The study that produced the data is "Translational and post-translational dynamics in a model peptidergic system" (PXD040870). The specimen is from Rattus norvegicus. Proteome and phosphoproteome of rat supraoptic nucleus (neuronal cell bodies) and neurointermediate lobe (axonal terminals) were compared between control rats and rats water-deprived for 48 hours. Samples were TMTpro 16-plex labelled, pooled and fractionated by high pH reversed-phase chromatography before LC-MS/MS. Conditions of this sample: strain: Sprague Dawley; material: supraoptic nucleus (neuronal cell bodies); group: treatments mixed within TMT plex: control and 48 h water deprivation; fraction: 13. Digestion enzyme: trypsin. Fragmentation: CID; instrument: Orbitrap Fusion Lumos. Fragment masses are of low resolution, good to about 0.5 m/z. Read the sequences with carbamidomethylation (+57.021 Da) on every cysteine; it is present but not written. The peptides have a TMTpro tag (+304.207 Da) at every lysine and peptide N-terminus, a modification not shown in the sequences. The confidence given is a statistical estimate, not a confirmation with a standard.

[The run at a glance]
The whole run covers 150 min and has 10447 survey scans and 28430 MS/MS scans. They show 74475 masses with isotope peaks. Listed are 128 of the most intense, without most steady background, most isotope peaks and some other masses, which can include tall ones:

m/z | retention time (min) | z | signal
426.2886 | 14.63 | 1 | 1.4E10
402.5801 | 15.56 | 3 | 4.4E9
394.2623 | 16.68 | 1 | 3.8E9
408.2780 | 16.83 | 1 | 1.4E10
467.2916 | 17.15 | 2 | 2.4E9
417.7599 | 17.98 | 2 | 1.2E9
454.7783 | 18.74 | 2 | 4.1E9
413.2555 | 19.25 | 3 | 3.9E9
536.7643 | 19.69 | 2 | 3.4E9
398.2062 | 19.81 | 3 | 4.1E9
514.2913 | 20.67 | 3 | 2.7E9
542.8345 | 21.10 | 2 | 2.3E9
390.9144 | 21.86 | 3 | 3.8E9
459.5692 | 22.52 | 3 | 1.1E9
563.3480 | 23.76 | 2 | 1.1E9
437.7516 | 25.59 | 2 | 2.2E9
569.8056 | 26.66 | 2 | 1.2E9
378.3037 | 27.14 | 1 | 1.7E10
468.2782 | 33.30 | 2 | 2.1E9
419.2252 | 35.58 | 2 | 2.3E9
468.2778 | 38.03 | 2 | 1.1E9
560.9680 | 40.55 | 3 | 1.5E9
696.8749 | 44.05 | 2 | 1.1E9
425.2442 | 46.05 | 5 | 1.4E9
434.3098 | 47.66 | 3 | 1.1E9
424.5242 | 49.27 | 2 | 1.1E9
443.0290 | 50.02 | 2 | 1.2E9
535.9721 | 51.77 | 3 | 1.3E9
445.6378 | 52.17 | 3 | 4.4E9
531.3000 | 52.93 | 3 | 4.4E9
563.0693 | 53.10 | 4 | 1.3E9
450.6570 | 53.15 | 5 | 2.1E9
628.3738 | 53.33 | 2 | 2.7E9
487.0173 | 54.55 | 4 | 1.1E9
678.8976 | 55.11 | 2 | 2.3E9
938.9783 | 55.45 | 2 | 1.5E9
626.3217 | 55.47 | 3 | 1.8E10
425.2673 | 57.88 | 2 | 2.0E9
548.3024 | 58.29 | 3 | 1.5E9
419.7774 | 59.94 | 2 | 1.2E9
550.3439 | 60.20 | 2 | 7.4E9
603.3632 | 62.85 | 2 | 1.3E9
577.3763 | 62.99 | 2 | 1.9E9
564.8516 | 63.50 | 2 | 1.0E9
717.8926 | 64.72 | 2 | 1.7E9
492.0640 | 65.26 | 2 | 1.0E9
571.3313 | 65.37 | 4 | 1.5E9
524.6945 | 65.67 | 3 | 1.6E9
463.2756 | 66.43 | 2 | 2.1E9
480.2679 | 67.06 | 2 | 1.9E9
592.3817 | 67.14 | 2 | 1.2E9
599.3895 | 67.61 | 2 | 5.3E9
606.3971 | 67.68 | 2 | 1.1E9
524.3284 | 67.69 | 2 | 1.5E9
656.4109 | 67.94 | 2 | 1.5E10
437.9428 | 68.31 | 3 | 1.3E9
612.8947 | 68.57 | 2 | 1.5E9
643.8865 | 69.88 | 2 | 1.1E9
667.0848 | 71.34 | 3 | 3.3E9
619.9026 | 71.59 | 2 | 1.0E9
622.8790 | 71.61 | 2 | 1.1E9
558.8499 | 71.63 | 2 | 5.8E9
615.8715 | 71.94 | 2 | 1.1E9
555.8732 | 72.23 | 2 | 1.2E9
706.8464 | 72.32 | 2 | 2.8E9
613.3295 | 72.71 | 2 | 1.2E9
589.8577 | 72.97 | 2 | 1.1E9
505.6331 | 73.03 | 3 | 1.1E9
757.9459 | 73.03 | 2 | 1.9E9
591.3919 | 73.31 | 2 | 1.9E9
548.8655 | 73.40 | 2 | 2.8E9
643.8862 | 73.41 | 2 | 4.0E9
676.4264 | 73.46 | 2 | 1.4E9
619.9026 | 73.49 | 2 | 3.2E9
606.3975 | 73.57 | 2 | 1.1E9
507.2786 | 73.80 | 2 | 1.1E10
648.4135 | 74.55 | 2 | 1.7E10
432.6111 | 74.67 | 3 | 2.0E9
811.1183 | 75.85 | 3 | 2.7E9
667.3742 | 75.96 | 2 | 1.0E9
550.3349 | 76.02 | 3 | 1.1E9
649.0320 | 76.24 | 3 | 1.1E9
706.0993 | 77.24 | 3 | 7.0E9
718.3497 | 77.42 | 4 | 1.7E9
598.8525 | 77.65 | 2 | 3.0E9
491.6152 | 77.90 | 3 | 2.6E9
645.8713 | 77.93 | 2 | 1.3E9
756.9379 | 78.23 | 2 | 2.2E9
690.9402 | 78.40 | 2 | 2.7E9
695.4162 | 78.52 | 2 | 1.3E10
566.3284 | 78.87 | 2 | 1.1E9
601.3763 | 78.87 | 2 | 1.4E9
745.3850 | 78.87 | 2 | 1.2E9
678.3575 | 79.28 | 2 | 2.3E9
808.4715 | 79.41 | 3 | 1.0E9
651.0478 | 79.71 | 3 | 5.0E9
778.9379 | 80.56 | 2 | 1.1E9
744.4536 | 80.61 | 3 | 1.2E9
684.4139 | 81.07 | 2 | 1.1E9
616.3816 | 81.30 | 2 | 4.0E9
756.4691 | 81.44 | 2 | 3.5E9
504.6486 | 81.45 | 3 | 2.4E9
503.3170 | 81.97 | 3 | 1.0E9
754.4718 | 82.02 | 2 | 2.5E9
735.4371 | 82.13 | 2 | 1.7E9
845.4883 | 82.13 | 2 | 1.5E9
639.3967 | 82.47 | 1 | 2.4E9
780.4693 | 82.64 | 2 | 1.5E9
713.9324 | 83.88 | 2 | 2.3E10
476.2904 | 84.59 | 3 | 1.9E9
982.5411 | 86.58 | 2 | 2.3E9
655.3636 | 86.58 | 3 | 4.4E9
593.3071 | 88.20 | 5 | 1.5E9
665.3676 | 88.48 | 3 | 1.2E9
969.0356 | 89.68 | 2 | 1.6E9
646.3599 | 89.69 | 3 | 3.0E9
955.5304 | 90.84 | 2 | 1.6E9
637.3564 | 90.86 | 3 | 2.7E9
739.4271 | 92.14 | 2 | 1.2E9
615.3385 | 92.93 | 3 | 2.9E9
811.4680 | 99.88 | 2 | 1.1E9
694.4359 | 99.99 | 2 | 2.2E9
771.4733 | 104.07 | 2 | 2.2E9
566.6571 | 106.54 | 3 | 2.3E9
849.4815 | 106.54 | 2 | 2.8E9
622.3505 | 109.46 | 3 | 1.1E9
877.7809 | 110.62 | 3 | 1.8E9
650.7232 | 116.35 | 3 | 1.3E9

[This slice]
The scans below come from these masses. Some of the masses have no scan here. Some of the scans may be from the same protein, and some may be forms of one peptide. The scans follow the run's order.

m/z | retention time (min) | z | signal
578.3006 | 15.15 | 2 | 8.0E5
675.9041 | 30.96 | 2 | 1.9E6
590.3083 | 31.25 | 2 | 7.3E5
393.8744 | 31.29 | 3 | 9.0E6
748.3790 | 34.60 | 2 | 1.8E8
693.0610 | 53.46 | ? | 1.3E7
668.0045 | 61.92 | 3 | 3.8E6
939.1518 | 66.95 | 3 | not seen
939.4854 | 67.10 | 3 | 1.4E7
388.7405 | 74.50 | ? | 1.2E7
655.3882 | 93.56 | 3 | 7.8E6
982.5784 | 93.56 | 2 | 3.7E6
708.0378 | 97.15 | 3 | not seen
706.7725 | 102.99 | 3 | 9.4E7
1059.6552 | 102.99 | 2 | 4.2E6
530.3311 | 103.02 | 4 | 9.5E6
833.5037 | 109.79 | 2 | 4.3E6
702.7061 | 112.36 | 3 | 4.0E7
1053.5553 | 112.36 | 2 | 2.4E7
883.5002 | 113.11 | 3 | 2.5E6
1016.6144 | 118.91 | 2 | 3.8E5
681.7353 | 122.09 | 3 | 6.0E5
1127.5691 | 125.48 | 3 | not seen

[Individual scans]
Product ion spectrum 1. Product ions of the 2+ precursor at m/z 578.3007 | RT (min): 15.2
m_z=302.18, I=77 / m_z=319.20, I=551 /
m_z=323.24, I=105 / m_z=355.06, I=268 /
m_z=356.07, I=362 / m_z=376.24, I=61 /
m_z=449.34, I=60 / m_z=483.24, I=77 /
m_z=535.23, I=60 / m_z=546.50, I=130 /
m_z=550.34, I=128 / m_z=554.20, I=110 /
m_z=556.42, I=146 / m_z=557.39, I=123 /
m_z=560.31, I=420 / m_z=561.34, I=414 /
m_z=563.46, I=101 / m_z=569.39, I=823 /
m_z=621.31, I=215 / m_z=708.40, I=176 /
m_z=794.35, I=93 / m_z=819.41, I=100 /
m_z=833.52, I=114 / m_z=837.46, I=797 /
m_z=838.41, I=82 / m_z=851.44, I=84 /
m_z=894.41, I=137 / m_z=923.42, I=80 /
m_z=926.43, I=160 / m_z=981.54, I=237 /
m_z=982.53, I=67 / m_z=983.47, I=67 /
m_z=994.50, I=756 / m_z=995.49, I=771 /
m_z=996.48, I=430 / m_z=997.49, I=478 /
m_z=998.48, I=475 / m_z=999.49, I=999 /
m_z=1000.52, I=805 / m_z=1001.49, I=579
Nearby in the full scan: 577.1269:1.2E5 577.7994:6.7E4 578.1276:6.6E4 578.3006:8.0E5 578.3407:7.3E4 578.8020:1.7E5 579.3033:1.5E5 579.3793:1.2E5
Plausible peptides:
1) GSTASEGSR: 0.99
Annotated peaks:
m_z=302.18, I=77, annotation=y3-NH3+ / m_z=319.20, I=551, annotation=y3+ /
m_z=323.24, I=105, annotation=unknown / m_z=355.06, I=268, annotation=unknown /
m_z=356.07, I=362, annotation=unknown / m_z=376.24, I=61, annotation=unknown /
m_z=449.34, I=60, annotation=b2+ / m_z=483.24, I=77, annotation=unknown /
m_z=535.23, I=60, annotation=y5+ / m_z=546.50, I=130, annotation=unknown /
m_z=550.34, I=128, annotation=b3+ / m_z=554.20, I=110, annotation=unknown /
m_z=556.42, I=146, annotation=unknown / m_z=557.39, I=123, annotation=unknown /
m_z=560.31, I=420, annotation=unknown / m_z=561.34, I=414, annotation=unknown /
m_z=563.46, I=101, annotation=unknown / m_z=569.39, I=823, annotation=precursor-H2O++ /
m_z=621.31, I=215, annotation=b4+ / m_z=708.40, I=176, annotation=b5+ /
m_z=794.35, I=93, annotation=y8+ / m_z=819.41, I=100, annotation=b6-H2O+ /
m_z=833.52, I=114, annotation=unknown / m_z=837.46, I=797, annotation=b6+ /
m_z=838.41, I=82, annotation=b6+ isotope / m_z=851.44, I=84, annotation=unknown /
m_z=894.41, I=137, annotation=b7+ / m_z=923.42, I=80, annotation=unknown /
m_z=926.43, I=160, annotation=unknown / m_z=981.54, I=237, annotation=b8+ /
m_z=982.53, I=67, annotation=b8+ isotope / m_z=983.47, I=67, annotation=unknown /
m_z=994.50, I=756, annotation=unknown / m_z=995.49, I=771, annotation=unknown /
m_z=996.48, I=430, annotation=unknown / m_z=997.49, I=478, annotation=unknown /
m_z=998.48, I=475, annotation=unknown / m_z=999.49, I=999, annotation=unknown /
m_z=1000.52, I=805, annotation=unknown / m_z=1001.49, I=579, annotation=unknown

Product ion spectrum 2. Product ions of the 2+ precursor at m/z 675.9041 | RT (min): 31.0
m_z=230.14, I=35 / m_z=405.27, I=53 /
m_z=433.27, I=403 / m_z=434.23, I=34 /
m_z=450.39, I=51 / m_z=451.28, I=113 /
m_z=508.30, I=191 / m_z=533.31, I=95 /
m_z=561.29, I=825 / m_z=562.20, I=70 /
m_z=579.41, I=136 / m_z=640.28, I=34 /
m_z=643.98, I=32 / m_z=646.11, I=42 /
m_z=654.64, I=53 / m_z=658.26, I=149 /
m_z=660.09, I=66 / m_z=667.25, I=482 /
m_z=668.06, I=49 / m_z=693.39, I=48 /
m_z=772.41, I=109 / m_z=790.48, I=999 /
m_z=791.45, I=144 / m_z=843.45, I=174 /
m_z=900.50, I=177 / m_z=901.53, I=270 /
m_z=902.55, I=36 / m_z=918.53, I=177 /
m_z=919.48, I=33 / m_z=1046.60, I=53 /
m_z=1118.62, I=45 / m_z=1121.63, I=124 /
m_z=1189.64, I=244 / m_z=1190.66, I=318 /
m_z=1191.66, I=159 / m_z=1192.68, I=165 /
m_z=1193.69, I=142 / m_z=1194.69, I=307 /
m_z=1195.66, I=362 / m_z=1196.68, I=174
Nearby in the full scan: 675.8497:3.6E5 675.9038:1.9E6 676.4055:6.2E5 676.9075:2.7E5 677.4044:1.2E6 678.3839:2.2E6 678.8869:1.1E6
Plausible peptides:
1) QQPNAGK: 0.99
Annotated peaks:
m_z=230.14, I=35, annotation=unknown / m_z=405.27, I=53, annotation=a1+ /
m_z=433.27, I=403, annotation=b1+ / m_z=434.23, I=34, annotation=unknown /
m_z=450.39, I=51, annotation=unknown / m_z=451.28, I=113, annotation=y1+ /
m_z=508.30, I=191, annotation=y2+ / m_z=533.31, I=95, annotation=a2+ /
m_z=561.29, I=825, annotation=b2+ / m_z=562.20, I=70, annotation=b2+ isotope /
m_z=579.41, I=136, annotation=y3+ / m_z=640.28, I=34, annotation=b3-H2O+ /
m_z=643.98, I=32, annotation=unknown / m_z=646.11, I=42, annotation=unknown /
m_z=654.64, I=53, annotation=unknown / m_z=658.26, I=149, annotation=b3+ /
m_z=660.09, I=66, annotation=unknown / m_z=667.25, I=482, annotation=precursor-H2O++ /
m_z=668.06, I=49, annotation=unknown / m_z=693.39, I=48, annotation=y4+ /
m_z=772.41, I=109, annotation=b4+ / m_z=790.48, I=999, annotation=y5+ /
m_z=791.45, I=144, annotation=y5+ isotope / m_z=843.45, I=174, annotation=b5+ /
m_z=900.50, I=177, annotation=b6+ / m_z=901.53, I=270, annotation=y6-NH3+ /
m_z=902.55, I=36, annotation=y6-NH3+ isotope / m_z=918.53, I=177, annotation=y6+ /
m_z=919.48, I=33, annotation=y6+ isotope / m_z=1046.60, I=53, annotation=unknown /
m_z=1118.62, I=45, annotation=unknown / m_z=1121.63, I=124, annotation=unknown /
m_z=1189.64, I=244, annotation=unknown / m_z=1190.66, I=318, annotation=unknown /
m_z=1191.66, I=159, annotation=unknown / m_z=1192.68, I=165, annotation=unknown /
m_z=1193.69, I=142, annotation=unknown / m_z=1194.69, I=307, annotation=unknown /
m_z=1195.66, I=362, annotation=unknown / m_z=1196.68, I=174, annotation=unknown

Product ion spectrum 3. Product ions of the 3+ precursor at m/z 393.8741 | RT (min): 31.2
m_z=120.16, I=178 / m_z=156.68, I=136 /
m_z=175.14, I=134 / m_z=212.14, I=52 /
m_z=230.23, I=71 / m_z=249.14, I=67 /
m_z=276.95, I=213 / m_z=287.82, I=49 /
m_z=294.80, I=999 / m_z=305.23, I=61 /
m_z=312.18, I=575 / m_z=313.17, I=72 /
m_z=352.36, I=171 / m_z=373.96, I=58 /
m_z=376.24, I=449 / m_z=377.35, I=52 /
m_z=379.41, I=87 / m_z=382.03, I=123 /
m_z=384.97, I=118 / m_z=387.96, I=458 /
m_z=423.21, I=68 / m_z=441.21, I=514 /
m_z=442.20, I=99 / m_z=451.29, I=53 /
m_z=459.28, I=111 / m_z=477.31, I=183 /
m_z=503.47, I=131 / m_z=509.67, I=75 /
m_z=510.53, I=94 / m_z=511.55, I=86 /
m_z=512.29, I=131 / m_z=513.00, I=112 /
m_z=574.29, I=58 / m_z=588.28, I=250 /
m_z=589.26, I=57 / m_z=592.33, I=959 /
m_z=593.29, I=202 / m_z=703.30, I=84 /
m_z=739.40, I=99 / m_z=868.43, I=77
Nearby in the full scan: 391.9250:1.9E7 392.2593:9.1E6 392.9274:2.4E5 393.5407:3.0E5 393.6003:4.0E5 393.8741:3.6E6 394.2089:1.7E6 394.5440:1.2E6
Plausible peptides:
1) ATDFEHR: 0.99
Annotated peaks:
m_z=120.16, I=178, annotation=immonium F / m_z=156.68, I=136, annotation=y2++ /
m_z=175.14, I=134, annotation=y1+ / m_z=212.14, I=52, annotation=unknown /
m_z=230.23, I=71, annotation=unknown / m_z=249.14, I=67, annotation=unknown /
m_z=276.95, I=213, annotation=unknown / m_z=287.82, I=49, annotation=unknown /
m_z=294.80, I=999, annotation=y4++ / m_z=305.23, I=61, annotation=unknown /
m_z=312.18, I=575, annotation=y2+ / m_z=313.17, I=72, annotation=unknown /
m_z=352.36, I=171, annotation=y5++ / m_z=373.96, I=58, annotation=unknown /
m_z=376.24, I=449, annotation=b1+ / m_z=377.35, I=52, annotation=b1+ isotope /
m_z=379.41, I=87, annotation=unknown / m_z=382.03, I=123, annotation=unknown /
m_z=384.97, I=118, annotation=unknown / m_z=387.96, I=458, annotation=precursor-H2O+++ /
m_z=423.21, I=68, annotation=y3-H2O+ / m_z=441.21, I=514, annotation=y3+ /
m_z=442.20, I=99, annotation=y3+ isotope / m_z=451.29, I=53, annotation=unknown /
m_z=459.28, I=111, annotation=b2-H2O+ / m_z=477.31, I=183, annotation=b2+ /
m_z=503.47, I=131, annotation=b6++ / m_z=509.67, I=75, annotation=unknown /
m_z=510.53, I=94, annotation=unknown / m_z=511.55, I=86, annotation=unknown /
m_z=512.29, I=131, annotation=unknown / m_z=513.00, I=112, annotation=unknown /
m_z=574.29, I=58, annotation=b3-H2O+ / m_z=588.28, I=250, annotation=y4+ /
m_z=589.26, I=57, annotation=y4+ isotope / m_z=592.33, I=959, annotation=b3+ /
m_z=593.29, I=202, annotation=b3+ isotope / m_z=703.30, I=84, annotation=y5+ /
m_z=739.40, I=99, annotation=b4+ / m_z=868.43, I=77, annotation=b5+

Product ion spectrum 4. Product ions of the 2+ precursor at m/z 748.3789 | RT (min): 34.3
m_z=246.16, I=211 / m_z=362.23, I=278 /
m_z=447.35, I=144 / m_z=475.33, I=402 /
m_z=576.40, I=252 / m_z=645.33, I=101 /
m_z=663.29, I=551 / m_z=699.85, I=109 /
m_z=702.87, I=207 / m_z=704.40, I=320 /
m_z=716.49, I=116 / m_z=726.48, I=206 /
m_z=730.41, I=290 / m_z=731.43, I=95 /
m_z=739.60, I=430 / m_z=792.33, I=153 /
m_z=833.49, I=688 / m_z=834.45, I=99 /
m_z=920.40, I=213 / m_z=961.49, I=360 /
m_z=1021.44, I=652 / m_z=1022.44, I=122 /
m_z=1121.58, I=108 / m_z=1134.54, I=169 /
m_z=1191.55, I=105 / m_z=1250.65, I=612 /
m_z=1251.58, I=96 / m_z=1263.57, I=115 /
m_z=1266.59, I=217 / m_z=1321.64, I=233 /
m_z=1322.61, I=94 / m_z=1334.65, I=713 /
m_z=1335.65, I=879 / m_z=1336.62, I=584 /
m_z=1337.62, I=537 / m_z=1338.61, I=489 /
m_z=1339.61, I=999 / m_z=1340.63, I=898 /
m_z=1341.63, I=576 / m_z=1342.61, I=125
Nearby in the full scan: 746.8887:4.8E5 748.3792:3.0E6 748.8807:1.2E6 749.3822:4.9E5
Plausible peptides:
1) GITQEQCEAR: 0.99
Annotated peaks:
m_z=246.16, I=211, annotation=y2+ / m_z=362.23, I=278, annotation=b1+ /
m_z=447.35, I=144, annotation=a2+ / m_z=475.33, I=402, annotation=b2+ /
m_z=576.40, I=252, annotation=b3+ / m_z=645.33, I=101, annotation=y5-H2O+ /
m_z=663.29, I=551, annotation=y5+ / m_z=699.85, I=109, annotation=unknown /
m_z=702.87, I=207, annotation=unknown / m_z=704.40, I=320, annotation=b4+ /
m_z=716.49, I=116, annotation=unknown / m_z=726.48, I=206, annotation=unknown /
m_z=730.41, I=290, annotation=unknown / m_z=731.43, I=95, annotation=unknown /
m_z=739.60, I=430, annotation=precursor-H2O++ / m_z=792.33, I=153, annotation=y6+ /
m_z=833.49, I=688, annotation=b5+ / m_z=834.45, I=99, annotation=b5+ isotope /
m_z=920.40, I=213, annotation=y7+ / m_z=961.49, I=360, annotation=b6+ /
m_z=1021.44, I=652, annotation=y8+ / m_z=1022.44, I=122, annotation=y8+ isotope /
m_z=1121.58, I=108, annotation=b7+ / m_z=1134.54, I=169, annotation=y9+ /
m_z=1191.55, I=105, annotation=unknown / m_z=1250.65, I=612, annotation=b8+ /
m_z=1251.58, I=96, annotation=b8+ isotope / m_z=1263.57, I=115, annotation=unknown /
m_z=1266.59, I=217, annotation=unknown / m_z=1321.64, I=233, annotation=b9+ /
m_z=1322.61, I=94, annotation=b9+ isotope / m_z=1334.65, I=713, annotation=unknown /
m_z=1335.65, I=879, annotation=unknown / m_z=1336.62, I=584, annotation=unknown /
m_z=1337.62, I=537, annotation=unknown / m_z=1338.61, I=489, annotation=unknown /
m_z=1339.61, I=999, annotation=unknown / m_z=1340.63, I=898, annotation=unknown /
m_z=1341.63, I=576, annotation=unknown / m_z=1342.61, I=125, annotation=unknown

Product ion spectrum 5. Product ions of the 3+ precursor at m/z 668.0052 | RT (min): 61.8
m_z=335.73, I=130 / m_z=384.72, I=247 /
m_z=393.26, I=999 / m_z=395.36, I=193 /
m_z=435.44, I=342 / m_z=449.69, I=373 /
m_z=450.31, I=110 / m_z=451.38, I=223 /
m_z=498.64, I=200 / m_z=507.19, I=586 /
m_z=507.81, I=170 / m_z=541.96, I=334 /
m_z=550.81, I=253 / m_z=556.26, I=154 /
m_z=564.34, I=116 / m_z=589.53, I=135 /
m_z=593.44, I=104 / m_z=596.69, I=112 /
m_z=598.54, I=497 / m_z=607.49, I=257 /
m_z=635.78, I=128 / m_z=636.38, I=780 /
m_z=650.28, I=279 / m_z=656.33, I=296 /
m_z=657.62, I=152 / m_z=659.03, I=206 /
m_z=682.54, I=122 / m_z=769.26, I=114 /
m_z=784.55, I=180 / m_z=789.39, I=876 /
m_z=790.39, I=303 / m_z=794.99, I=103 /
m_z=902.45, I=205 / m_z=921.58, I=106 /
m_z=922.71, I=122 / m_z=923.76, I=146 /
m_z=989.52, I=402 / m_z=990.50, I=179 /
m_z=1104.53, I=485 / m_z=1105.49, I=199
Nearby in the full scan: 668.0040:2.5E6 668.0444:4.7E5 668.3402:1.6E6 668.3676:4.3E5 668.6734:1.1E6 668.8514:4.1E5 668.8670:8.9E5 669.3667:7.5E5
Plausible peptides:
1) NHNDLN[Deamidated]SLPQEPYR: 0.95
Annotated peaks:
m_z=335.73, I=130, annotation=b3++ / m_z=384.72, I=247, annotation=unknown /
m_z=393.26, I=999, annotation=b4++ / m_z=395.36, I=193, annotation=y6++ /
m_z=435.44, I=342, annotation=y3+ / m_z=449.69, I=373, annotation=b5++ /
m_z=450.31, I=110, annotation=unknown / m_z=451.38, I=223, annotation=unknown /
m_z=498.64, I=200, annotation=unknown / m_z=507.19, I=586, annotation=b6++ /
m_z=507.81, I=170, annotation=unknown / m_z=541.96, I=334, annotation=b7-H2O++ /
m_z=550.81, I=253, annotation=b7++ / m_z=556.26, I=154, annotation=b2+ /
m_z=564.34, I=116, annotation=y4+ / m_z=589.53, I=135, annotation=unknown /
m_z=593.44, I=104, annotation=unknown / m_z=596.69, I=112, annotation=unknown /
m_z=598.54, I=497, annotation=b8-H2O++ / m_z=607.49, I=257, annotation=b8++ /
m_z=635.78, I=128, annotation=unknown / m_z=636.38, I=780, annotation=unknown /
m_z=650.28, I=279, annotation=unknown / m_z=656.33, I=296, annotation=b9++ /
m_z=657.62, I=152, annotation=unknown / m_z=659.03, I=206, annotation=unknown /
m_z=682.54, I=122, annotation=unknown / m_z=769.26, I=114, annotation=unknown /
m_z=784.55, I=180, annotation=b11++ / m_z=789.39, I=876, annotation=y6+ /
m_z=790.39, I=303, annotation=y6+ isotope / m_z=794.99, I=103, annotation=unknown /
m_z=902.45, I=205, annotation=y7+ / m_z=921.58, I=106, annotation=unknown /
m_z=922.71, I=122, annotation=unknown / m_z=923.76, I=146, annotation=unknown /
m_z=989.52, I=402, annotation=y8+ / m_z=990.50, I=179, annotation=y8+ isotope /
m_z=1104.53, I=485, annotation=y9+ / m_z=1105.49, I=199, annotation=y9+ isotope

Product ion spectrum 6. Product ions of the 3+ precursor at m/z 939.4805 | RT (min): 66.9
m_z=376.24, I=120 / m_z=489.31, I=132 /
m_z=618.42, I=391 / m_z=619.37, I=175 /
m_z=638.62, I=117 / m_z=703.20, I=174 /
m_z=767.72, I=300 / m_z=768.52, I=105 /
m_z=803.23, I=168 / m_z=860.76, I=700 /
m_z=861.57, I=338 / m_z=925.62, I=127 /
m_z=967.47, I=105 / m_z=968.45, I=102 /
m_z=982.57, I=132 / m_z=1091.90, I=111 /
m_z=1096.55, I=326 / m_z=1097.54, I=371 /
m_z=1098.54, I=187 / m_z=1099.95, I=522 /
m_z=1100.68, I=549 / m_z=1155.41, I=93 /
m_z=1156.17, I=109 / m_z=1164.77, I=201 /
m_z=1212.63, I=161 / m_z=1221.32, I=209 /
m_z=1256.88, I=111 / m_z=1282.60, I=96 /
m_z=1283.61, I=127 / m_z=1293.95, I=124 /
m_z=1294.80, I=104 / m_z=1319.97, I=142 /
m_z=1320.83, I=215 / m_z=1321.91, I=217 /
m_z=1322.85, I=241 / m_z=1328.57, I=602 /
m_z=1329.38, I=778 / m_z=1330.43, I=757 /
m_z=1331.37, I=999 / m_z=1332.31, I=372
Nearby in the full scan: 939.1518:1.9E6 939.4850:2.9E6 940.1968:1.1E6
Plausible peptides:
1) AIEPQKEEADEN[Deamidated]YNSVNTR: 0.55
2) AIEPQKEEADENYN[Deamidated]SVNTR: 0.10
3) AIEPQKEEADENYNSVN[Deamidated]TR: 0.05
4) AIEPQ[Deamidated]KEEADENYNSVNTR: 0.05
The peaks do not settle the modification site.
Annotated peaks for the first candidate:
m_z=376.24, I=120, annotation=b1+ / m_z=489.31, I=132, annotation=y4+ /
m_z=618.42, I=391, annotation=b3+ / m_z=619.37, I=175, annotation=b3+ isotope /
m_z=638.62, I=117, annotation=b6++ / m_z=703.20, I=174, annotation=b7++ /
m_z=767.72, I=300, annotation=b8++ / m_z=768.52, I=105, annotation=unknown /
m_z=803.23, I=168, annotation=b9++ / m_z=860.76, I=700, annotation=b10++ /
m_z=861.57, I=338, annotation=unknown / m_z=925.62, I=127, annotation=unknown /
m_z=967.47, I=105, annotation=unknown / m_z=968.45, I=102, annotation=y8+ /
m_z=982.57, I=132, annotation=b12++ / m_z=1091.90, I=111, annotation=unknown /
m_z=1096.55, I=326, annotation=unknown / m_z=1097.54, I=371, annotation=y9+ /
m_z=1098.54, I=187, annotation=y9+ isotope / m_z=1099.95, I=522, annotation=y16++ /
m_z=1100.68, I=549, annotation=unknown / m_z=1155.41, I=93, annotation=unknown /
m_z=1156.17, I=109, annotation=unknown / m_z=1164.77, I=201, annotation=y17++ or b15++ /
m_z=1212.63, I=161, annotation=y10+ / m_z=1221.32, I=209, annotation=y18++ /
m_z=1256.88, I=111, annotation=unknown / m_z=1282.60, I=96, annotation=unknown /
m_z=1283.61, I=127, annotation=y11+ / m_z=1293.95, I=124, annotation=unknown /
m_z=1294.80, I=104, annotation=unknown / m_z=1319.97, I=142, annotation=unknown /
m_z=1320.83, I=215, annotation=unknown / m_z=1321.91, I=217, annotation=b18++ /
m_z=1322.85, I=241, annotation=unknown / m_z=1328.57, I=602, annotation=unknown /
m_z=1329.38, I=778, annotation=unknown / m_z=1330.43, I=757, annotation=unknown /
m_z=1331.37, I=999, annotation=unknown / m_z=1332.31, I=372, annotation=unknown

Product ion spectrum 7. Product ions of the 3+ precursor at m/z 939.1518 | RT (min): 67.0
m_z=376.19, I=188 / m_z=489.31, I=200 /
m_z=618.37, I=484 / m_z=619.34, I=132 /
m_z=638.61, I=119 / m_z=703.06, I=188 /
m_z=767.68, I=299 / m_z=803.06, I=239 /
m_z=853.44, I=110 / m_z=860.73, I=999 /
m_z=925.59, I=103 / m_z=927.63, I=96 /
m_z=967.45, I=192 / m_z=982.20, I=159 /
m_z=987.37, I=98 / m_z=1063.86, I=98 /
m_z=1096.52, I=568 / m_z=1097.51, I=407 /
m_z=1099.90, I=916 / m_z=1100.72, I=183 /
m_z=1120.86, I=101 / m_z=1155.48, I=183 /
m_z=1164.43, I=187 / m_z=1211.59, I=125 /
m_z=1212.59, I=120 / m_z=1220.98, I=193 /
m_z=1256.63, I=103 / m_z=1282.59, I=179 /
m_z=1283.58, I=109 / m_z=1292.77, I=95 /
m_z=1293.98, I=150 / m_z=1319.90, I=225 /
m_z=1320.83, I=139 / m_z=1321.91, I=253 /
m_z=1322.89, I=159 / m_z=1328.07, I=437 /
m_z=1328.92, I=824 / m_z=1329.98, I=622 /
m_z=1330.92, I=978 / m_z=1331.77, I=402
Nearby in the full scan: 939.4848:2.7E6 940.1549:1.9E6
Plausible peptides:
1) AIEPQKEEADENYNSVNTR: 0.99
Annotated peaks:
m_z=376.19, I=188, annotation=b1+ / m_z=489.31, I=200, annotation=y4+ or b2+ /
m_z=618.37, I=484, annotation=b3+ / m_z=619.34, I=132, annotation=b3+ isotope /
m_z=638.61, I=119, annotation=b6++ / m_z=703.06, I=188, annotation=b7++ /
m_z=767.68, I=299, annotation=b8++ / m_z=803.06, I=239, annotation=b9++ /
m_z=853.44, I=110, annotation=y7+ / m_z=860.73, I=999, annotation=b10++ /
m_z=925.59, I=103, annotation=unknown / m_z=927.63, I=96, annotation=unknown /
m_z=967.45, I=192, annotation=y8+ / m_z=982.20, I=159, annotation=b12++ /
m_z=987.37, I=98, annotation=y14++ / m_z=1063.86, I=98, annotation=b13++ /
m_z=1096.52, I=568, annotation=y9+ / m_z=1097.51, I=407, annotation=y9+ isotope /
m_z=1099.90, I=916, annotation=y16++ / m_z=1100.72, I=183, annotation=unknown /
m_z=1120.86, I=101, annotation=b14++ / m_z=1155.48, I=183, annotation=unknown /
m_z=1164.43, I=187, annotation=b15++ or y17++ / m_z=1211.59, I=125, annotation=y10+ or y18-H2O++ /
m_z=1212.59, I=120, annotation=unknown / m_z=1220.98, I=193, annotation=y18++ /
m_z=1256.63, I=103, annotation=unknown / m_z=1282.59, I=179, annotation=y11+ /
m_z=1283.58, I=109, annotation=y11+ isotope / m_z=1292.77, I=95, annotation=unknown /
m_z=1293.98, I=150, annotation=unknown / m_z=1319.90, I=225, annotation=unknown /
m_z=1320.83, I=139, annotation=unknown / m_z=1321.91, I=253, annotation=unknown /
m_z=1322.89, I=159, annotation=unknown / m_z=1328.07, I=437, annotation=unknown /
m_z=1328.92, I=824, annotation=unknown / m_z=1329.98, I=622, annotation=unknown /
m_z=1330.92, I=978, annotation=unknown / m_z=1331.77, I=402, annotation=unknown

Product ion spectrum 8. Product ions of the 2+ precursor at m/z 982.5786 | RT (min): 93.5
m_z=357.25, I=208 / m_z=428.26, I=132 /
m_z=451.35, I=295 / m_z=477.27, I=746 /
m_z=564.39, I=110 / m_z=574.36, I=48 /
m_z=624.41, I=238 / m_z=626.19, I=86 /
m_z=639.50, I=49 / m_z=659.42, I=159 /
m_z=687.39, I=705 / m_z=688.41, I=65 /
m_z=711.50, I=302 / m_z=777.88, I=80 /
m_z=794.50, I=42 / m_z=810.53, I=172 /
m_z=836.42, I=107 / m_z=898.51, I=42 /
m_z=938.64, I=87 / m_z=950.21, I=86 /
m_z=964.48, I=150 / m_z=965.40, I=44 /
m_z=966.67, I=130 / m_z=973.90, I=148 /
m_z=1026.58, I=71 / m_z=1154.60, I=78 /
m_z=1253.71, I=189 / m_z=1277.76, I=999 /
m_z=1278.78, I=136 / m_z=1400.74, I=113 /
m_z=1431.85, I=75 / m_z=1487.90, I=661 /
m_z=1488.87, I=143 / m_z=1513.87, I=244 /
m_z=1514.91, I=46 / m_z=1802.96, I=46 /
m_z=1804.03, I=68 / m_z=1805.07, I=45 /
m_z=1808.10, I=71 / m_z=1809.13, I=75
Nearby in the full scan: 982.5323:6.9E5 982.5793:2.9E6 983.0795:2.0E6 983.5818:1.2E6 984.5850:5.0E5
Plausible peptides:
1) GDPIPNQQVFIK: 0.99
Annotated peaks:
m_z=357.25, I=208, annotation=unknown / m_z=428.26, I=132, annotation=unknown /
m_z=451.35, I=295, annotation=y1+ / m_z=477.27, I=746, annotation=b2+ /
m_z=564.39, I=110, annotation=y2+ / m_z=574.36, I=48, annotation=b3+ /
m_z=624.41, I=238, annotation=unknown / m_z=626.19, I=86, annotation=unknown /
m_z=639.50, I=49, annotation=y8++ / m_z=659.42, I=159, annotation=a4+ /
m_z=687.39, I=705, annotation=b4+ / m_z=688.41, I=65, annotation=b4+ isotope /
m_z=711.50, I=302, annotation=y3+ / m_z=777.88, I=80, annotation=unknown /
m_z=794.50, I=42, annotation=unknown / m_z=810.53, I=172, annotation=y4+ /
m_z=836.42, I=107, annotation=unknown / m_z=898.51, I=42, annotation=b6+ /
m_z=938.64, I=87, annotation=y5+ / m_z=950.21, I=86, annotation=unknown /
m_z=964.48, I=150, annotation=unknown / m_z=965.40, I=44, annotation=unknown /
m_z=966.67, I=130, annotation=unknown / m_z=973.90, I=148, annotation=precursor-H2O++ /
m_z=1026.58, I=71, annotation=b7+ / m_z=1154.60, I=78, annotation=b8+ /
m_z=1253.71, I=189, annotation=b9+ / m_z=1277.76, I=999, annotation=y8+ /
m_z=1278.78, I=136, annotation=y8+ isotope / m_z=1400.74, I=113, annotation=b10+ /
m_z=1431.85, I=75, annotation=unknown / m_z=1487.90, I=661, annotation=y10+ /
m_z=1488.87, I=143, annotation=y10+ isotope / m_z=1513.87, I=244, annotation=b11+ /
m_z=1514.91, I=46, annotation=b11+ isotope / m_z=1802.96, I=46, annotation=unknown /
m_z=1804.03, I=68, annotation=unknown / m_z=1805.07, I=45, annotation=unknown /
m_z=1808.10, I=71, annotation=unknown / m_z=1809.13, I=75, annotation=unknown

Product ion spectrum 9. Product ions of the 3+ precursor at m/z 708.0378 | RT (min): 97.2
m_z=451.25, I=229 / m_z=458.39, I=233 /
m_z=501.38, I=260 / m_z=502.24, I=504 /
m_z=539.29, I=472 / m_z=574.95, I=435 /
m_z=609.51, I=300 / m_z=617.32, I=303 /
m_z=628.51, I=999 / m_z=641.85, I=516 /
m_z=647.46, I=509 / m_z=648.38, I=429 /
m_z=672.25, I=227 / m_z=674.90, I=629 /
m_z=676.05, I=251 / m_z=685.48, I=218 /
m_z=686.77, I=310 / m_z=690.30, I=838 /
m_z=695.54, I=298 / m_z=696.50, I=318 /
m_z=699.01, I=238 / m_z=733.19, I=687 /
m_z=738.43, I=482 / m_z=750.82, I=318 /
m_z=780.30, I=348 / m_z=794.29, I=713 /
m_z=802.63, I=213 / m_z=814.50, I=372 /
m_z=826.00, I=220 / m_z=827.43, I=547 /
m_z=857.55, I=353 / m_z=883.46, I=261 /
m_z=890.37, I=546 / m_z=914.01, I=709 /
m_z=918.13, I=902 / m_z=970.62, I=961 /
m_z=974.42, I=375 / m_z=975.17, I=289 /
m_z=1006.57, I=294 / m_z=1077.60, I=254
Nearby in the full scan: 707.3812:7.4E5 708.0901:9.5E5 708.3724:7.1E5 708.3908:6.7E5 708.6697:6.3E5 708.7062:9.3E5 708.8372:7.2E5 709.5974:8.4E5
Plausible peptides:
1) LVTDCIAAM[Oxidation]NPDNVLR: 0.90
Annotated peaks:
m_z=451.25, I=229, annotation=unknown / m_z=458.39, I=233, annotation=unknown /
m_z=501.38, I=260, annotation=y4+ / m_z=502.24, I=504, annotation=unknown /
m_z=539.29, I=472, annotation=unknown / m_z=574.95, I=435, annotation=b8++ /
m_z=609.51, I=300, annotation=unknown / m_z=617.32, I=303, annotation=unknown /
m_z=628.51, I=999, annotation=unknown / m_z=641.85, I=516, annotation=unknown /
m_z=647.46, I=509, annotation=unknown / m_z=648.38, I=429, annotation=unknown /
m_z=672.25, I=227, annotation=unknown / m_z=674.90, I=629, annotation=unknown /
m_z=676.05, I=251, annotation=unknown / m_z=685.48, I=218, annotation=unknown /
m_z=686.77, I=310, annotation=unknown / m_z=690.30, I=838, annotation=unknown /
m_z=695.54, I=298, annotation=y12++ / m_z=696.50, I=318, annotation=unknown /
m_z=699.01, I=238, annotation=unknown / m_z=733.19, I=687, annotation=unknown /
m_z=738.43, I=482, annotation=unknown / m_z=750.82, I=318, annotation=unknown /
m_z=780.30, I=348, annotation=unknown / m_z=794.29, I=713, annotation=unknown /
m_z=802.63, I=213, annotation=b12-H2O++ / m_z=814.50, I=372, annotation=unknown /
m_z=826.00, I=220, annotation=unknown / m_z=827.43, I=547, annotation=y7+ /
m_z=857.55, I=353, annotation=unknown / m_z=883.46, I=261, annotation=unknown /
m_z=890.37, I=546, annotation=unknown / m_z=914.01, I=709, annotation=unknown /
m_z=918.13, I=902, annotation=b14++ / m_z=970.62, I=961, annotation=unknown /
m_z=974.42, I=375, annotation=y8+ or b15++ / m_z=975.17, I=289, annotation=unknown /
m_z=1006.57, I=294, annotation=b6+ / m_z=1077.60, I=254, annotation=b7+

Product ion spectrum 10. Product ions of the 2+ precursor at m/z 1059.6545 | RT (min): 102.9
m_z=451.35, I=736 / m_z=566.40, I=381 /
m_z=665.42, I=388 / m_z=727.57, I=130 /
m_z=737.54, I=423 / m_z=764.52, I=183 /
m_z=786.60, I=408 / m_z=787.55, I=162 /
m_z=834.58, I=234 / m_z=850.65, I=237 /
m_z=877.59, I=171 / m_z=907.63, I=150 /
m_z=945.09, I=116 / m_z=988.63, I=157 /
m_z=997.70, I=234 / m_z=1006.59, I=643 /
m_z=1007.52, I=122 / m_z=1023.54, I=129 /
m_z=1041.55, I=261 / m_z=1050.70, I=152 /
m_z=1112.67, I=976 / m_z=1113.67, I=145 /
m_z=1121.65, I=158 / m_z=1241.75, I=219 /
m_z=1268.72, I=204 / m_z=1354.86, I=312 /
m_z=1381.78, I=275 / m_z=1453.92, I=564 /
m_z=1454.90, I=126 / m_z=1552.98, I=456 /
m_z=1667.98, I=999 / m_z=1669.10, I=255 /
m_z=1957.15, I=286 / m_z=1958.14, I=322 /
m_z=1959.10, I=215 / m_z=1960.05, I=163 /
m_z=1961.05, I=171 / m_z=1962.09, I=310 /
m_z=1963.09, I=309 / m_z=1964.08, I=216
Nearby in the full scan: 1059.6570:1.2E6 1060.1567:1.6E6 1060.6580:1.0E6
Plausible peptides:
1) KLFDELVVDK: 0.99
Annotated peaks:
m_z=451.35, I=736, annotation=y1+ / m_z=566.40, I=381, annotation=y2+ /
m_z=665.42, I=388, annotation=y3+ / m_z=727.57, I=130, annotation=b7++ /
m_z=737.54, I=423, annotation=b1+ / m_z=764.52, I=183, annotation=y4+ /
m_z=786.60, I=408, annotation=unknown / m_z=787.55, I=162, annotation=unknown /
m_z=834.58, I=234, annotation=b9++ / m_z=850.65, I=237, annotation=b2+ /
m_z=877.59, I=171, annotation=y5+ / m_z=907.63, I=150, annotation=unknown /
m_z=945.09, I=116, annotation=unknown / m_z=988.63, I=157, annotation=y6-H2O+ /
m_z=997.70, I=234, annotation=b3+ / m_z=1006.59, I=643, annotation=y6+ /
m_z=1007.52, I=122, annotation=y6+ isotope / m_z=1023.54, I=129, annotation=unknown /
m_z=1041.55, I=261, annotation=unknown / m_z=1050.70, I=152, annotation=precursor-H2O++ /
m_z=1112.67, I=976, annotation=b4+ / m_z=1113.67, I=145, annotation=b4+ isotope /
m_z=1121.65, I=158, annotation=y7+ / m_z=1241.75, I=219, annotation=b5+ /
m_z=1268.72, I=204, annotation=y8+ / m_z=1354.86, I=312, annotation=b6+ /
m_z=1381.78, I=275, annotation=y9+ / m_z=1453.92, I=564, annotation=b7+ /
m_z=1454.90, I=126, annotation=b7+ isotope / m_z=1552.98, I=456, annotation=b8+ /
m_z=1667.98, I=999, annotation=b9+ / m_z=1669.10, I=255, annotation=b9+ isotope /
m_z=1957.15, I=286, annotation=unknown / m_z=1958.14, I=322, annotation=unknown /
m_z=1959.10, I=215, annotation=unknown / m_z=1960.05, I=163, annotation=unknown /
m_z=1961.05, I=171, annotation=unknown / m_z=1962.09, I=310, annotation=unknown /
m_z=1963.09, I=309, annotation=unknown / m_z=1964.08, I=216, annotation=unknown

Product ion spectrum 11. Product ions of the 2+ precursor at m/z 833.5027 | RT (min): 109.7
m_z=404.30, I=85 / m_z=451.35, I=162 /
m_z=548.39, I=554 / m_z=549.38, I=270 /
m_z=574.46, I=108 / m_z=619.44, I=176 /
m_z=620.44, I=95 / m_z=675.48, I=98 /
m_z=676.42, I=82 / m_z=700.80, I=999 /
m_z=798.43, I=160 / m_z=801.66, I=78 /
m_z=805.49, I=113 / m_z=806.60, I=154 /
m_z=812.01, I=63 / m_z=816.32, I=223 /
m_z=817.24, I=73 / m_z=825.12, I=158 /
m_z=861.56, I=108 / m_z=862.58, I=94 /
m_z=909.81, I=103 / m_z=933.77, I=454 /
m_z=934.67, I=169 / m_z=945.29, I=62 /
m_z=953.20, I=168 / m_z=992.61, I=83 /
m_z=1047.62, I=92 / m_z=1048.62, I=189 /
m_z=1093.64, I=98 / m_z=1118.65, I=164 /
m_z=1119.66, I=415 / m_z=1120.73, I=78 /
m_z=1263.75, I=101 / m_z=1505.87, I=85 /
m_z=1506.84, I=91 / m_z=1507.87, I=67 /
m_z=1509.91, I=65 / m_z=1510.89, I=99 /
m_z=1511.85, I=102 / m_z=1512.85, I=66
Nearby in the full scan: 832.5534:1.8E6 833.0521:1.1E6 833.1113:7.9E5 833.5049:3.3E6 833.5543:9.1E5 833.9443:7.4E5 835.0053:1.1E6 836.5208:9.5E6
Plausible peptides:
1) VGITWWAPK: 0.99
Annotated peaks:
m_z=404.30, I=85, annotation=b1+ / m_z=451.35, I=162, annotation=y1+ /
m_z=548.39, I=554, annotation=y2+ / m_z=549.38, I=270, annotation=y2+ isotope /
m_z=574.46, I=108, annotation=b3+ / m_z=619.44, I=176, annotation=y3+ /
m_z=620.44, I=95, annotation=y3+ isotope / m_z=675.48, I=98, annotation=b4+ /
m_z=676.42, I=82, annotation=unknown / m_z=700.80, I=999, annotation=unknown /
m_z=798.43, I=160, annotation=unknown / m_z=801.66, I=78, annotation=unknown /
m_z=805.49, I=113, annotation=y4+ / m_z=806.60, I=154, annotation=unknown /
m_z=812.01, I=63, annotation=unknown / m_z=816.32, I=223, annotation=unknown /
m_z=817.24, I=73, annotation=unknown / m_z=825.12, I=158, annotation=unknown /
m_z=861.56, I=108, annotation=b5+ / m_z=862.58, I=94, annotation=unknown /
m_z=909.81, I=103, annotation=unknown / m_z=933.77, I=454, annotation=unknown /
m_z=934.67, I=169, annotation=unknown / m_z=945.29, I=62, annotation=unknown /
m_z=953.20, I=168, annotation=unknown / m_z=992.61, I=83, annotation=unknown /
m_z=1047.62, I=92, annotation=b6+ / m_z=1048.62, I=189, annotation=unknown /
m_z=1093.64, I=98, annotation=unknown / m_z=1118.65, I=164, annotation=b7+ /
m_z=1119.66, I=415, annotation=unknown / m_z=1120.73, I=78, annotation=unknown /
m_z=1263.75, I=101, annotation=unknown / m_z=1505.87, I=85, annotation=unknown /
m_z=1506.84, I=91, annotation=unknown / m_z=1507.87, I=67, annotation=unknown /
m_z=1509.91, I=65, annotation=unknown / m_z=1510.89, I=99, annotation=unknown /
m_z=1511.85, I=102, annotation=unknown / m_z=1512.85, I=66, annotation=unknown

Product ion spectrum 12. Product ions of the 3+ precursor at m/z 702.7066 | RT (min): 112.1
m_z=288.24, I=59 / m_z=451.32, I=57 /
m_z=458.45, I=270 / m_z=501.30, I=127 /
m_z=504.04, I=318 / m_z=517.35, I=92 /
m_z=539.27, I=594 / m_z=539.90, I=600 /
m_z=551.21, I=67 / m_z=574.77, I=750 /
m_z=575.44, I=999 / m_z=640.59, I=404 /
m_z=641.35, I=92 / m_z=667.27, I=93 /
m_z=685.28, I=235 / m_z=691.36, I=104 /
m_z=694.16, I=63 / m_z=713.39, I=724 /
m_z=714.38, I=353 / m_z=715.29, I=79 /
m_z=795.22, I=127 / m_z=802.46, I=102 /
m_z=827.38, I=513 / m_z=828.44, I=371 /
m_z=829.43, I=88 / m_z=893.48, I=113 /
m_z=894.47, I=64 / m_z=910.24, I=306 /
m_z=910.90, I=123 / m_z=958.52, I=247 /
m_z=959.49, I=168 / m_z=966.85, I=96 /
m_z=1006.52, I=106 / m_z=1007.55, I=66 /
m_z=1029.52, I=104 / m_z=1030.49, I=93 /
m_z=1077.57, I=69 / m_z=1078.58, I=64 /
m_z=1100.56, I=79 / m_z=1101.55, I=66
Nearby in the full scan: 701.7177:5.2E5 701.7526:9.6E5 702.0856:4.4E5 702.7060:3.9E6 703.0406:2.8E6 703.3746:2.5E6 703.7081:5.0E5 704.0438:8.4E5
Against scan 9, this peptide measures about 15.99 Da lighter. Recurring here: that scan's b6+, b7+, b8++, y4+ and y7+. Moved by the same mass, divided by the ion's charge: scan 9's b14++ to 910.24.
Plausible peptides:
1) LVTDCIAAMNPDNVLR: 0.99
Annotated peaks:
m_z=288.24, I=59, annotation=y2+ / m_z=451.32, I=57, annotation=unknown /
m_z=458.45, I=270, annotation=unknown / m_z=501.30, I=127, annotation=y4+ /
m_z=504.04, I=318, annotation=unknown / m_z=517.35, I=92, annotation=b2+ /
m_z=539.27, I=594, annotation=b7++ / m_z=539.90, I=600, annotation=unknown /
m_z=551.21, I=67, annotation=y10++ / m_z=574.77, I=750, annotation=b8++ /
m_z=575.44, I=999, annotation=unknown / m_z=640.59, I=404, annotation=b9++ /
m_z=641.35, I=92, annotation=unknown / m_z=667.27, I=93, annotation=unknown /
m_z=685.28, I=235, annotation=unknown / m_z=691.36, I=104, annotation=unknown /
m_z=694.16, I=63, annotation=unknown / m_z=713.39, I=724, annotation=y6+ /
m_z=714.38, I=353, annotation=y6+ isotope / m_z=715.29, I=79, annotation=unknown /
m_z=795.22, I=127, annotation=unknown / m_z=802.46, I=102, annotation=unknown /
m_z=827.38, I=513, annotation=y7+ / m_z=828.44, I=371, annotation=unknown /
m_z=829.43, I=88, annotation=unknown / m_z=893.48, I=113, annotation=b5+ /
m_z=894.47, I=64, annotation=b5+ isotope / m_z=910.24, I=306, annotation=b14++ /
m_z=910.90, I=123, annotation=unknown / m_z=958.52, I=247, annotation=y8+ /
m_z=959.49, I=168, annotation=y8+ isotope / m_z=966.85, I=96, annotation=b15++ /
m_z=1006.52, I=106, annotation=b6+ / m_z=1007.55, I=66, annotation=b6+ isotope /
m_z=1029.52, I=104, annotation=y9+ / m_z=1030.49, I=93, annotation=unknown /
m_z=1077.57, I=69, annotation=b7+ / m_z=1078.58, I=64, annotation=unknown /
m_z=1100.56, I=79, annotation=y10+ / m_z=1101.55, I=66, annotation=y10+ isotope

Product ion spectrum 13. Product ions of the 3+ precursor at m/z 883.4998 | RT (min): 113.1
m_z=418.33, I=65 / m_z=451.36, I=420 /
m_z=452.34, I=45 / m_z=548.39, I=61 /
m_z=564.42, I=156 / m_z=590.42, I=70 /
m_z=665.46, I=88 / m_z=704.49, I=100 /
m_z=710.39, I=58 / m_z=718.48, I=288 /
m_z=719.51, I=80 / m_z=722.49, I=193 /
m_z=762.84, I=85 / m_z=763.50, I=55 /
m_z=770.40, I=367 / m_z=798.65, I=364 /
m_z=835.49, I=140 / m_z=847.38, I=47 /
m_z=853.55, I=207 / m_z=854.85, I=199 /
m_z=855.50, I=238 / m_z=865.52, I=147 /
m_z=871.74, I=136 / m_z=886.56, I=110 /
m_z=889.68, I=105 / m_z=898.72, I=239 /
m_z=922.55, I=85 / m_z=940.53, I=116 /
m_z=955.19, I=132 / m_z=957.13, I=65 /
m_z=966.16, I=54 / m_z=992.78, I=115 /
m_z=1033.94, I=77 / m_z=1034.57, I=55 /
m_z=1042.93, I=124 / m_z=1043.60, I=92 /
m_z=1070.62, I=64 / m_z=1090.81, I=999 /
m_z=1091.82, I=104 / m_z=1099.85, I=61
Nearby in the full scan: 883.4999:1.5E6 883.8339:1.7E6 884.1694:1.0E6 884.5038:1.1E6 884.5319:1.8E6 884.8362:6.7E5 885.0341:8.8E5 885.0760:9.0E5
Plausible peptides:
1) LTAQPAPSPEDLALSMGTIK: 0.99
Annotated peaks:
m_z=418.33, I=65, annotation=b1+ / m_z=451.36, I=420, annotation=y1+ /
m_z=452.34, I=45, annotation=y1+ isotope / m_z=548.39, I=61, annotation=unknown /
m_z=564.42, I=156, annotation=y2+ / m_z=590.42, I=70, annotation=b3+ /
m_z=665.46, I=88, annotation=y3+ / m_z=704.49, I=100, annotation=y4-H2O+ /
m_z=710.39, I=58, annotation=unknown / m_z=718.48, I=288, annotation=b4+ /
m_z=719.51, I=80, annotation=b4+ isotope / m_z=722.49, I=193, annotation=y4+ /
m_z=762.84, I=85, annotation=b12++ / m_z=763.50, I=55, annotation=unknown /
m_z=770.40, I=367, annotation=unknown / m_z=798.65, I=364, annotation=b13++ /
m_z=835.49, I=140, annotation=y5-H2O+ / m_z=847.38, I=47, annotation=unknown /
m_z=853.55, I=207, annotation=y5+ / m_z=854.85, I=199, annotation=b14++ /
m_z=855.50, I=238, annotation=unknown / m_z=865.52, I=147, annotation=unknown /
m_z=871.74, I=136, annotation=unknown / m_z=886.56, I=110, annotation=b6+ /
m_z=889.68, I=105, annotation=b15-H2O++ / m_z=898.72, I=239, annotation=b15++ /
m_z=922.55, I=85, annotation=y6-H2O+ / m_z=940.53, I=116, annotation=y6+ /
m_z=955.19, I=132, annotation=b16-H2O++ / m_z=957.13, I=65, annotation=y16-H2O++ /
m_z=966.16, I=54, annotation=y16++ / m_z=992.78, I=115, annotation=b17++ /
m_z=1033.94, I=77, annotation=unknown / m_z=1034.57, I=55, annotation=unknown /
m_z=1042.93, I=124, annotation=b18++ / m_z=1043.60, I=92, annotation=unknown /
m_z=1070.62, I=64, annotation=b8+ / m_z=1090.81, I=999, annotation=b19-H2O++ /
m_z=1091.82, I=104, annotation=unknown / m_z=1099.85, I=61, annotation=b19++

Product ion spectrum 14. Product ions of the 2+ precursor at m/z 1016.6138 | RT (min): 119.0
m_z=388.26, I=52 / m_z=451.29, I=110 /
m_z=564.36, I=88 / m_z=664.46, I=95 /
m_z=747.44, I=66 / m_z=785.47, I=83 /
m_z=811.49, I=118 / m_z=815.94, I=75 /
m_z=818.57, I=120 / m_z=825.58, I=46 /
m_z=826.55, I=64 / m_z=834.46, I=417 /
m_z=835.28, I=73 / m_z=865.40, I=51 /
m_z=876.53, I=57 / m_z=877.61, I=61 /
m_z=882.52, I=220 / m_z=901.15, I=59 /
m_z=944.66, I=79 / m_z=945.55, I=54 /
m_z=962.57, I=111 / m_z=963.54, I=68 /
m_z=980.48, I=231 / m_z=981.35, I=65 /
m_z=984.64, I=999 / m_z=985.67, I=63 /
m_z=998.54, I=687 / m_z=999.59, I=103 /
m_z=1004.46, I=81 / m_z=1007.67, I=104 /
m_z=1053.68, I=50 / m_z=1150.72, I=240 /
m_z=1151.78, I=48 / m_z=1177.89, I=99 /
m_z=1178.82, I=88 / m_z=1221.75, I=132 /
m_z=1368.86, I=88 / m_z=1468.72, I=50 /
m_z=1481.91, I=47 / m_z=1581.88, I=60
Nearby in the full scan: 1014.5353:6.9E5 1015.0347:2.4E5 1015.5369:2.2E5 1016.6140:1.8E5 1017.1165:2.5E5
Plausible peptides:
1) M[Oxidation]VLFAPNIYVLK: 0.99
Annotated peaks:
m_z=388.26, I=52, annotation=unknown / m_z=451.29, I=110, annotation=y1+ /
m_z=564.36, I=88, annotation=y2+ / m_z=664.46, I=95, annotation=b3+ /
m_z=747.44, I=66, annotation=unknown / m_z=785.47, I=83, annotation=unknown /
m_z=811.49, I=118, annotation=b4+ / m_z=815.94, I=75, annotation=unknown /
m_z=818.57, I=120, annotation=unknown / m_z=825.58, I=46, annotation=unknown /
m_z=826.55, I=64, annotation=y4+ / m_z=834.46, I=417, annotation=unknown /
m_z=835.28, I=73, annotation=unknown / m_z=865.40, I=51, annotation=unknown /
m_z=876.53, I=57, annotation=unknown / m_z=877.61, I=61, annotation=unknown /
m_z=882.52, I=220, annotation=b5+ / m_z=901.15, I=59, annotation=unknown /
m_z=944.66, I=79, annotation=unknown / m_z=945.55, I=54, annotation=unknown /
m_z=962.57, I=111, annotation=b6-NH3+ / m_z=963.54, I=68, annotation=b6-NH3+ isotope /
m_z=980.48, I=231, annotation=unknown / m_z=981.35, I=65, annotation=unknown /
m_z=984.64, I=999, annotation=unknown / m_z=985.67, I=63, annotation=unknown /
m_z=998.54, I=687, annotation=unknown / m_z=999.59, I=103, annotation=unknown /
m_z=1004.46, I=81, annotation=unknown / m_z=1007.67, I=104, annotation=precursor-H2O++ /
m_z=1053.68, I=50, annotation=y6+ / m_z=1150.72, I=240, annotation=y7+ /
m_z=1151.78, I=48, annotation=y7+ isotope / m_z=1177.89, I=99, annotation=unknown /
m_z=1178.82, I=88, annotation=unknown / m_z=1221.75, I=132, annotation=y8+ /
m_z=1368.86, I=88, annotation=y9+ / m_z=1468.72, I=50, annotation=b10+ /
m_z=1481.91, I=47, annotation=y10+ / m_z=1581.88, I=60, annotation=b11+

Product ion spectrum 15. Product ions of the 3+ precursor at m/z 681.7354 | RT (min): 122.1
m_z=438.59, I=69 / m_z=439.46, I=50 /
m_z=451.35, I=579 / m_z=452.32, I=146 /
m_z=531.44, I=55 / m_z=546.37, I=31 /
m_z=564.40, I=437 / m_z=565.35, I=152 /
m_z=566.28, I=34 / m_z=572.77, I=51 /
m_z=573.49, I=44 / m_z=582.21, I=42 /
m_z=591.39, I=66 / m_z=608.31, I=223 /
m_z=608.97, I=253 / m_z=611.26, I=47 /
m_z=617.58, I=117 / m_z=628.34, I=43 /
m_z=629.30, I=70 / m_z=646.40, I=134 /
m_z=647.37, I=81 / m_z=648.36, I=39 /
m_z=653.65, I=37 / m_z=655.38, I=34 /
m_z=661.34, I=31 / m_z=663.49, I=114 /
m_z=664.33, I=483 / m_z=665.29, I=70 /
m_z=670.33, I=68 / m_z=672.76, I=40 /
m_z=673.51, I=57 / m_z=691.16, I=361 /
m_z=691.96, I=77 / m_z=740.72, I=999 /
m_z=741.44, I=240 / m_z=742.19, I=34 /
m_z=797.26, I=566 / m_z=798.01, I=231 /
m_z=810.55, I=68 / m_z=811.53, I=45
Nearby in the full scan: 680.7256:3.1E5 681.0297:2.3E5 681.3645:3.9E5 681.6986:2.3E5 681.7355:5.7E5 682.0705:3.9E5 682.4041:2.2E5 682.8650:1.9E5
Plausible peptides:
1) GQGNTWLTAFVLK: 0.90
Annotated peaks:
m_z=438.59, I=69, annotation=unknown / m_z=439.46, I=50, annotation=unknown /
m_z=451.35, I=579, annotation=y1+ / m_z=452.32, I=146, annotation=y1+ isotope /
m_z=531.44, I=55, annotation=unknown / m_z=546.37, I=31, annotation=unknown /
m_z=564.40, I=437, annotation=y2+ / m_z=565.35, I=152, annotation=y2+ isotope /
m_z=566.28, I=34, annotation=unknown / m_z=572.77, I=51, annotation=unknown /
m_z=573.49, I=44, annotation=unknown / m_z=582.21, I=42, annotation=unknown /
m_z=591.39, I=66, annotation=unknown / m_z=608.31, I=223, annotation=b9-H2O++ /
m_z=608.97, I=253, annotation=unknown / m_z=611.26, I=47, annotation=unknown /
m_z=617.58, I=117, annotation=b9++ / m_z=628.34, I=43, annotation=unknown /
m_z=629.30, I=70, annotation=unknown / m_z=646.40, I=134, annotation=y3-NH3+ /
m_z=647.37, I=81, annotation=unknown / m_z=648.36, I=39, annotation=unknown /
m_z=653.65, I=37, annotation=unknown / m_z=655.38, I=34, annotation=unknown /
m_z=661.34, I=31, annotation=b4+ / m_z=663.49, I=114, annotation=y3+ /
m_z=664.33, I=483, annotation=unknown / m_z=665.29, I=70, annotation=unknown /
m_z=670.33, I=68, annotation=unknown / m_z=672.76, I=40, annotation=unknown /
m_z=673.51, I=57, annotation=unknown / m_z=691.16, I=361, annotation=b10++ /
m_z=691.96, I=77, annotation=unknown / m_z=740.72, I=999, annotation=b11++ /
m_z=741.44, I=240, annotation=unknown / m_z=742.19, I=34, annotation=unknown /
m_z=797.26, I=566, annotation=b12++ / m_z=798.01, I=231, annotation=unknown /
m_z=810.55, I=68, annotation=y4+ / m_z=811.53, I=45, annotation=y4+ isotope

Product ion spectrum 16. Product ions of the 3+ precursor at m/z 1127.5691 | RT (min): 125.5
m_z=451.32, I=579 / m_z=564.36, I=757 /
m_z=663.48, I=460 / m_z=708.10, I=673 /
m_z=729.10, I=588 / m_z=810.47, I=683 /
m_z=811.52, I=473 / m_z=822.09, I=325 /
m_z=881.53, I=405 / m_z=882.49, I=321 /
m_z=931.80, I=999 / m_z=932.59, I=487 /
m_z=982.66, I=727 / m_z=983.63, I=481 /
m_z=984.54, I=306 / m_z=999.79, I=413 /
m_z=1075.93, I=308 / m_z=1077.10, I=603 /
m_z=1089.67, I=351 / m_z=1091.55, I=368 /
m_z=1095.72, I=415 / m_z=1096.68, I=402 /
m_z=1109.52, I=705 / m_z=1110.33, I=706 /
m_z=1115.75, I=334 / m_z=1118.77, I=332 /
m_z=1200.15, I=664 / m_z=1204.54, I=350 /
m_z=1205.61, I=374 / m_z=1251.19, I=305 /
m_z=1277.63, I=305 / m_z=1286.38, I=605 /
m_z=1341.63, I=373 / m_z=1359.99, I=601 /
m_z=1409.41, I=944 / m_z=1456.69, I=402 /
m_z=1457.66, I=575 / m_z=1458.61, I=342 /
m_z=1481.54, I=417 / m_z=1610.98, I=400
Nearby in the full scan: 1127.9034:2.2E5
Plausible peptides:
1) DGSYSAFGDHN[Deamidated]GQGQGNTWLTAFVLK via the M+1 peak: 0.70
2) DGSYSAFGDHNGQGQGN[Deamidated]TWLTAFVLK via the M+1 peak: 0.15
Annotated peaks for the first candidate:
m_z=451.32, I=579, annotation=y1+ / m_z=564.36, I=757, annotation=y2+ or b3+ /
m_z=663.48, I=460, annotation=y3+ / m_z=708.10, I=673, annotation=unknown /
m_z=729.10, I=588, annotation=b11++ / m_z=810.47, I=683, annotation=y4+ /
m_z=811.52, I=473, annotation=unknown / m_z=822.09, I=325, annotation=unknown /
m_z=881.53, I=405, annotation=y5+ / m_z=882.49, I=321, annotation=unknown /
m_z=931.80, I=999, annotation=unknown / m_z=932.59, I=487, annotation=unknown /
m_z=982.66, I=727, annotation=y6+ / m_z=983.63, I=481, annotation=y6+ isotope /
m_z=984.54, I=306, annotation=unknown / m_z=999.79, I=413, annotation=b17++ /
m_z=1075.93, I=308, annotation=unknown / m_z=1077.10, I=603, annotation=unknown /
m_z=1089.67, I=351, annotation=b8+ / m_z=1091.55, I=368, annotation=unknown /
m_z=1095.72, I=415, annotation=y7+ / m_z=1096.68, I=402, annotation=unknown /
m_z=1109.52, I=705, annotation=unknown / m_z=1110.33, I=706, annotation=unknown /
m_z=1115.75, I=334, annotation=unknown / m_z=1118.77, I=332, annotation=unknown /
m_z=1200.15, I=664, annotation=unknown / m_z=1204.54, I=350, annotation=b9+ /
m_z=1205.61, I=374, annotation=unknown / m_z=1251.19, I=305, annotation=unknown /
m_z=1277.63, I=305, annotation=unknown / m_z=1286.38, I=605, annotation=unknown /
m_z=1341.63, I=373, annotation=b10+ / m_z=1359.99, I=601, annotation=unknown /
m_z=1409.41, I=944, annotation=unknown / m_z=1456.69, I=402, annotation=b11+ /
m_z=1457.66, I=575, annotation=unknown / m_z=1458.61, I=342, annotation=unknown /
m_z=1481.54, I=417, annotation=unknown / m_z=1610.98, I=400, annotation=unknown

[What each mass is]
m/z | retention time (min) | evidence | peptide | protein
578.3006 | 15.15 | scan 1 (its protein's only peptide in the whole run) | GSTASEGSR | Celsr2 (rests on one peptide)
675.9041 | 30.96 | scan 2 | QQPNAGK | Itgb4
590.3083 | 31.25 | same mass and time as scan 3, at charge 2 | ATDFEHR | Pfkp
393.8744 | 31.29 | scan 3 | ATDFEHR | Pfkp
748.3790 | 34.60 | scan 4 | GITQEQCEAR | Gaa
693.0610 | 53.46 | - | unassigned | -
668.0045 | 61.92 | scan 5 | NHNDLN[Deamidated]SLPQEPYR | Gaa
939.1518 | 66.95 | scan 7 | AIEPQKEEADENYNSVNTR | Stx4
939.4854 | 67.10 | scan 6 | AIEPQKEEADEN[Deamidated]YNSVNTR (uncertain) | Stx4, if the peptide is right
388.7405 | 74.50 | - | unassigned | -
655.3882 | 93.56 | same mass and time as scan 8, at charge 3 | GDPIPNQQVFIK | a variant or close relative of A1i3
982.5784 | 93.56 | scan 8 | GDPIPNQQVFIK | a variant or close relative of A1i3
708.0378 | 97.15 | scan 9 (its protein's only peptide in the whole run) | LVTDCIAAM[Oxidation]NPDNVLR | Bpnt1 (rests on one peptide)
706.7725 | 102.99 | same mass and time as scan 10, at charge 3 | KLFDELVVDK | A1i3 (or a close relative)
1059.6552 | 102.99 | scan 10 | KLFDELVVDK | A1i3 (or a close relative)
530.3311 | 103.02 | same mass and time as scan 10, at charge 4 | KLFDELVVDK | A1i3 (or a close relative)
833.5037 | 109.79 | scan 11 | VGITWWAPK | Dpysl5
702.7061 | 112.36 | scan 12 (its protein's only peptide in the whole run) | LVTDCIAAMNPDNVLR | Bpnt1 (rests on one peptide)
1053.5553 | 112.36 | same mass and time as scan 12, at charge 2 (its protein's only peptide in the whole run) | LVTDCIAAMNPDNVLR | Bpnt1 (rests on one peptide)
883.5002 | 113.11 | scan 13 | LTAQPAPSPEDLALSMGTIK | A1i3 (or a close relative)
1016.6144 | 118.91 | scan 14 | M[Oxidation]VLFAPNIYVLK | A1i3 (or a close relative)
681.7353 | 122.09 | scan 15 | GQGNTWLTAFVLK | A1i3 (or a close relative)
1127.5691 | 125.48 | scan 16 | DGSYSAFGDHN[Deamidated]GQGQGNTWLTAFVLK via the M+1 peak (uncertain) | A1i3 (or a close relative)

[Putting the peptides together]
- Scans 4 and 5: 2 peptides of Lysosomal alpha-glucosidase (Gaa, Q6P7A9). These scans cover residues 97-106 and 673-686 of its 953 residues.
- Scans 8, 10, 13, 14, 15 and 16: 6 peptides of Alpha-1-inhibitor 3 (A1i3, P14046) or of its close relatives.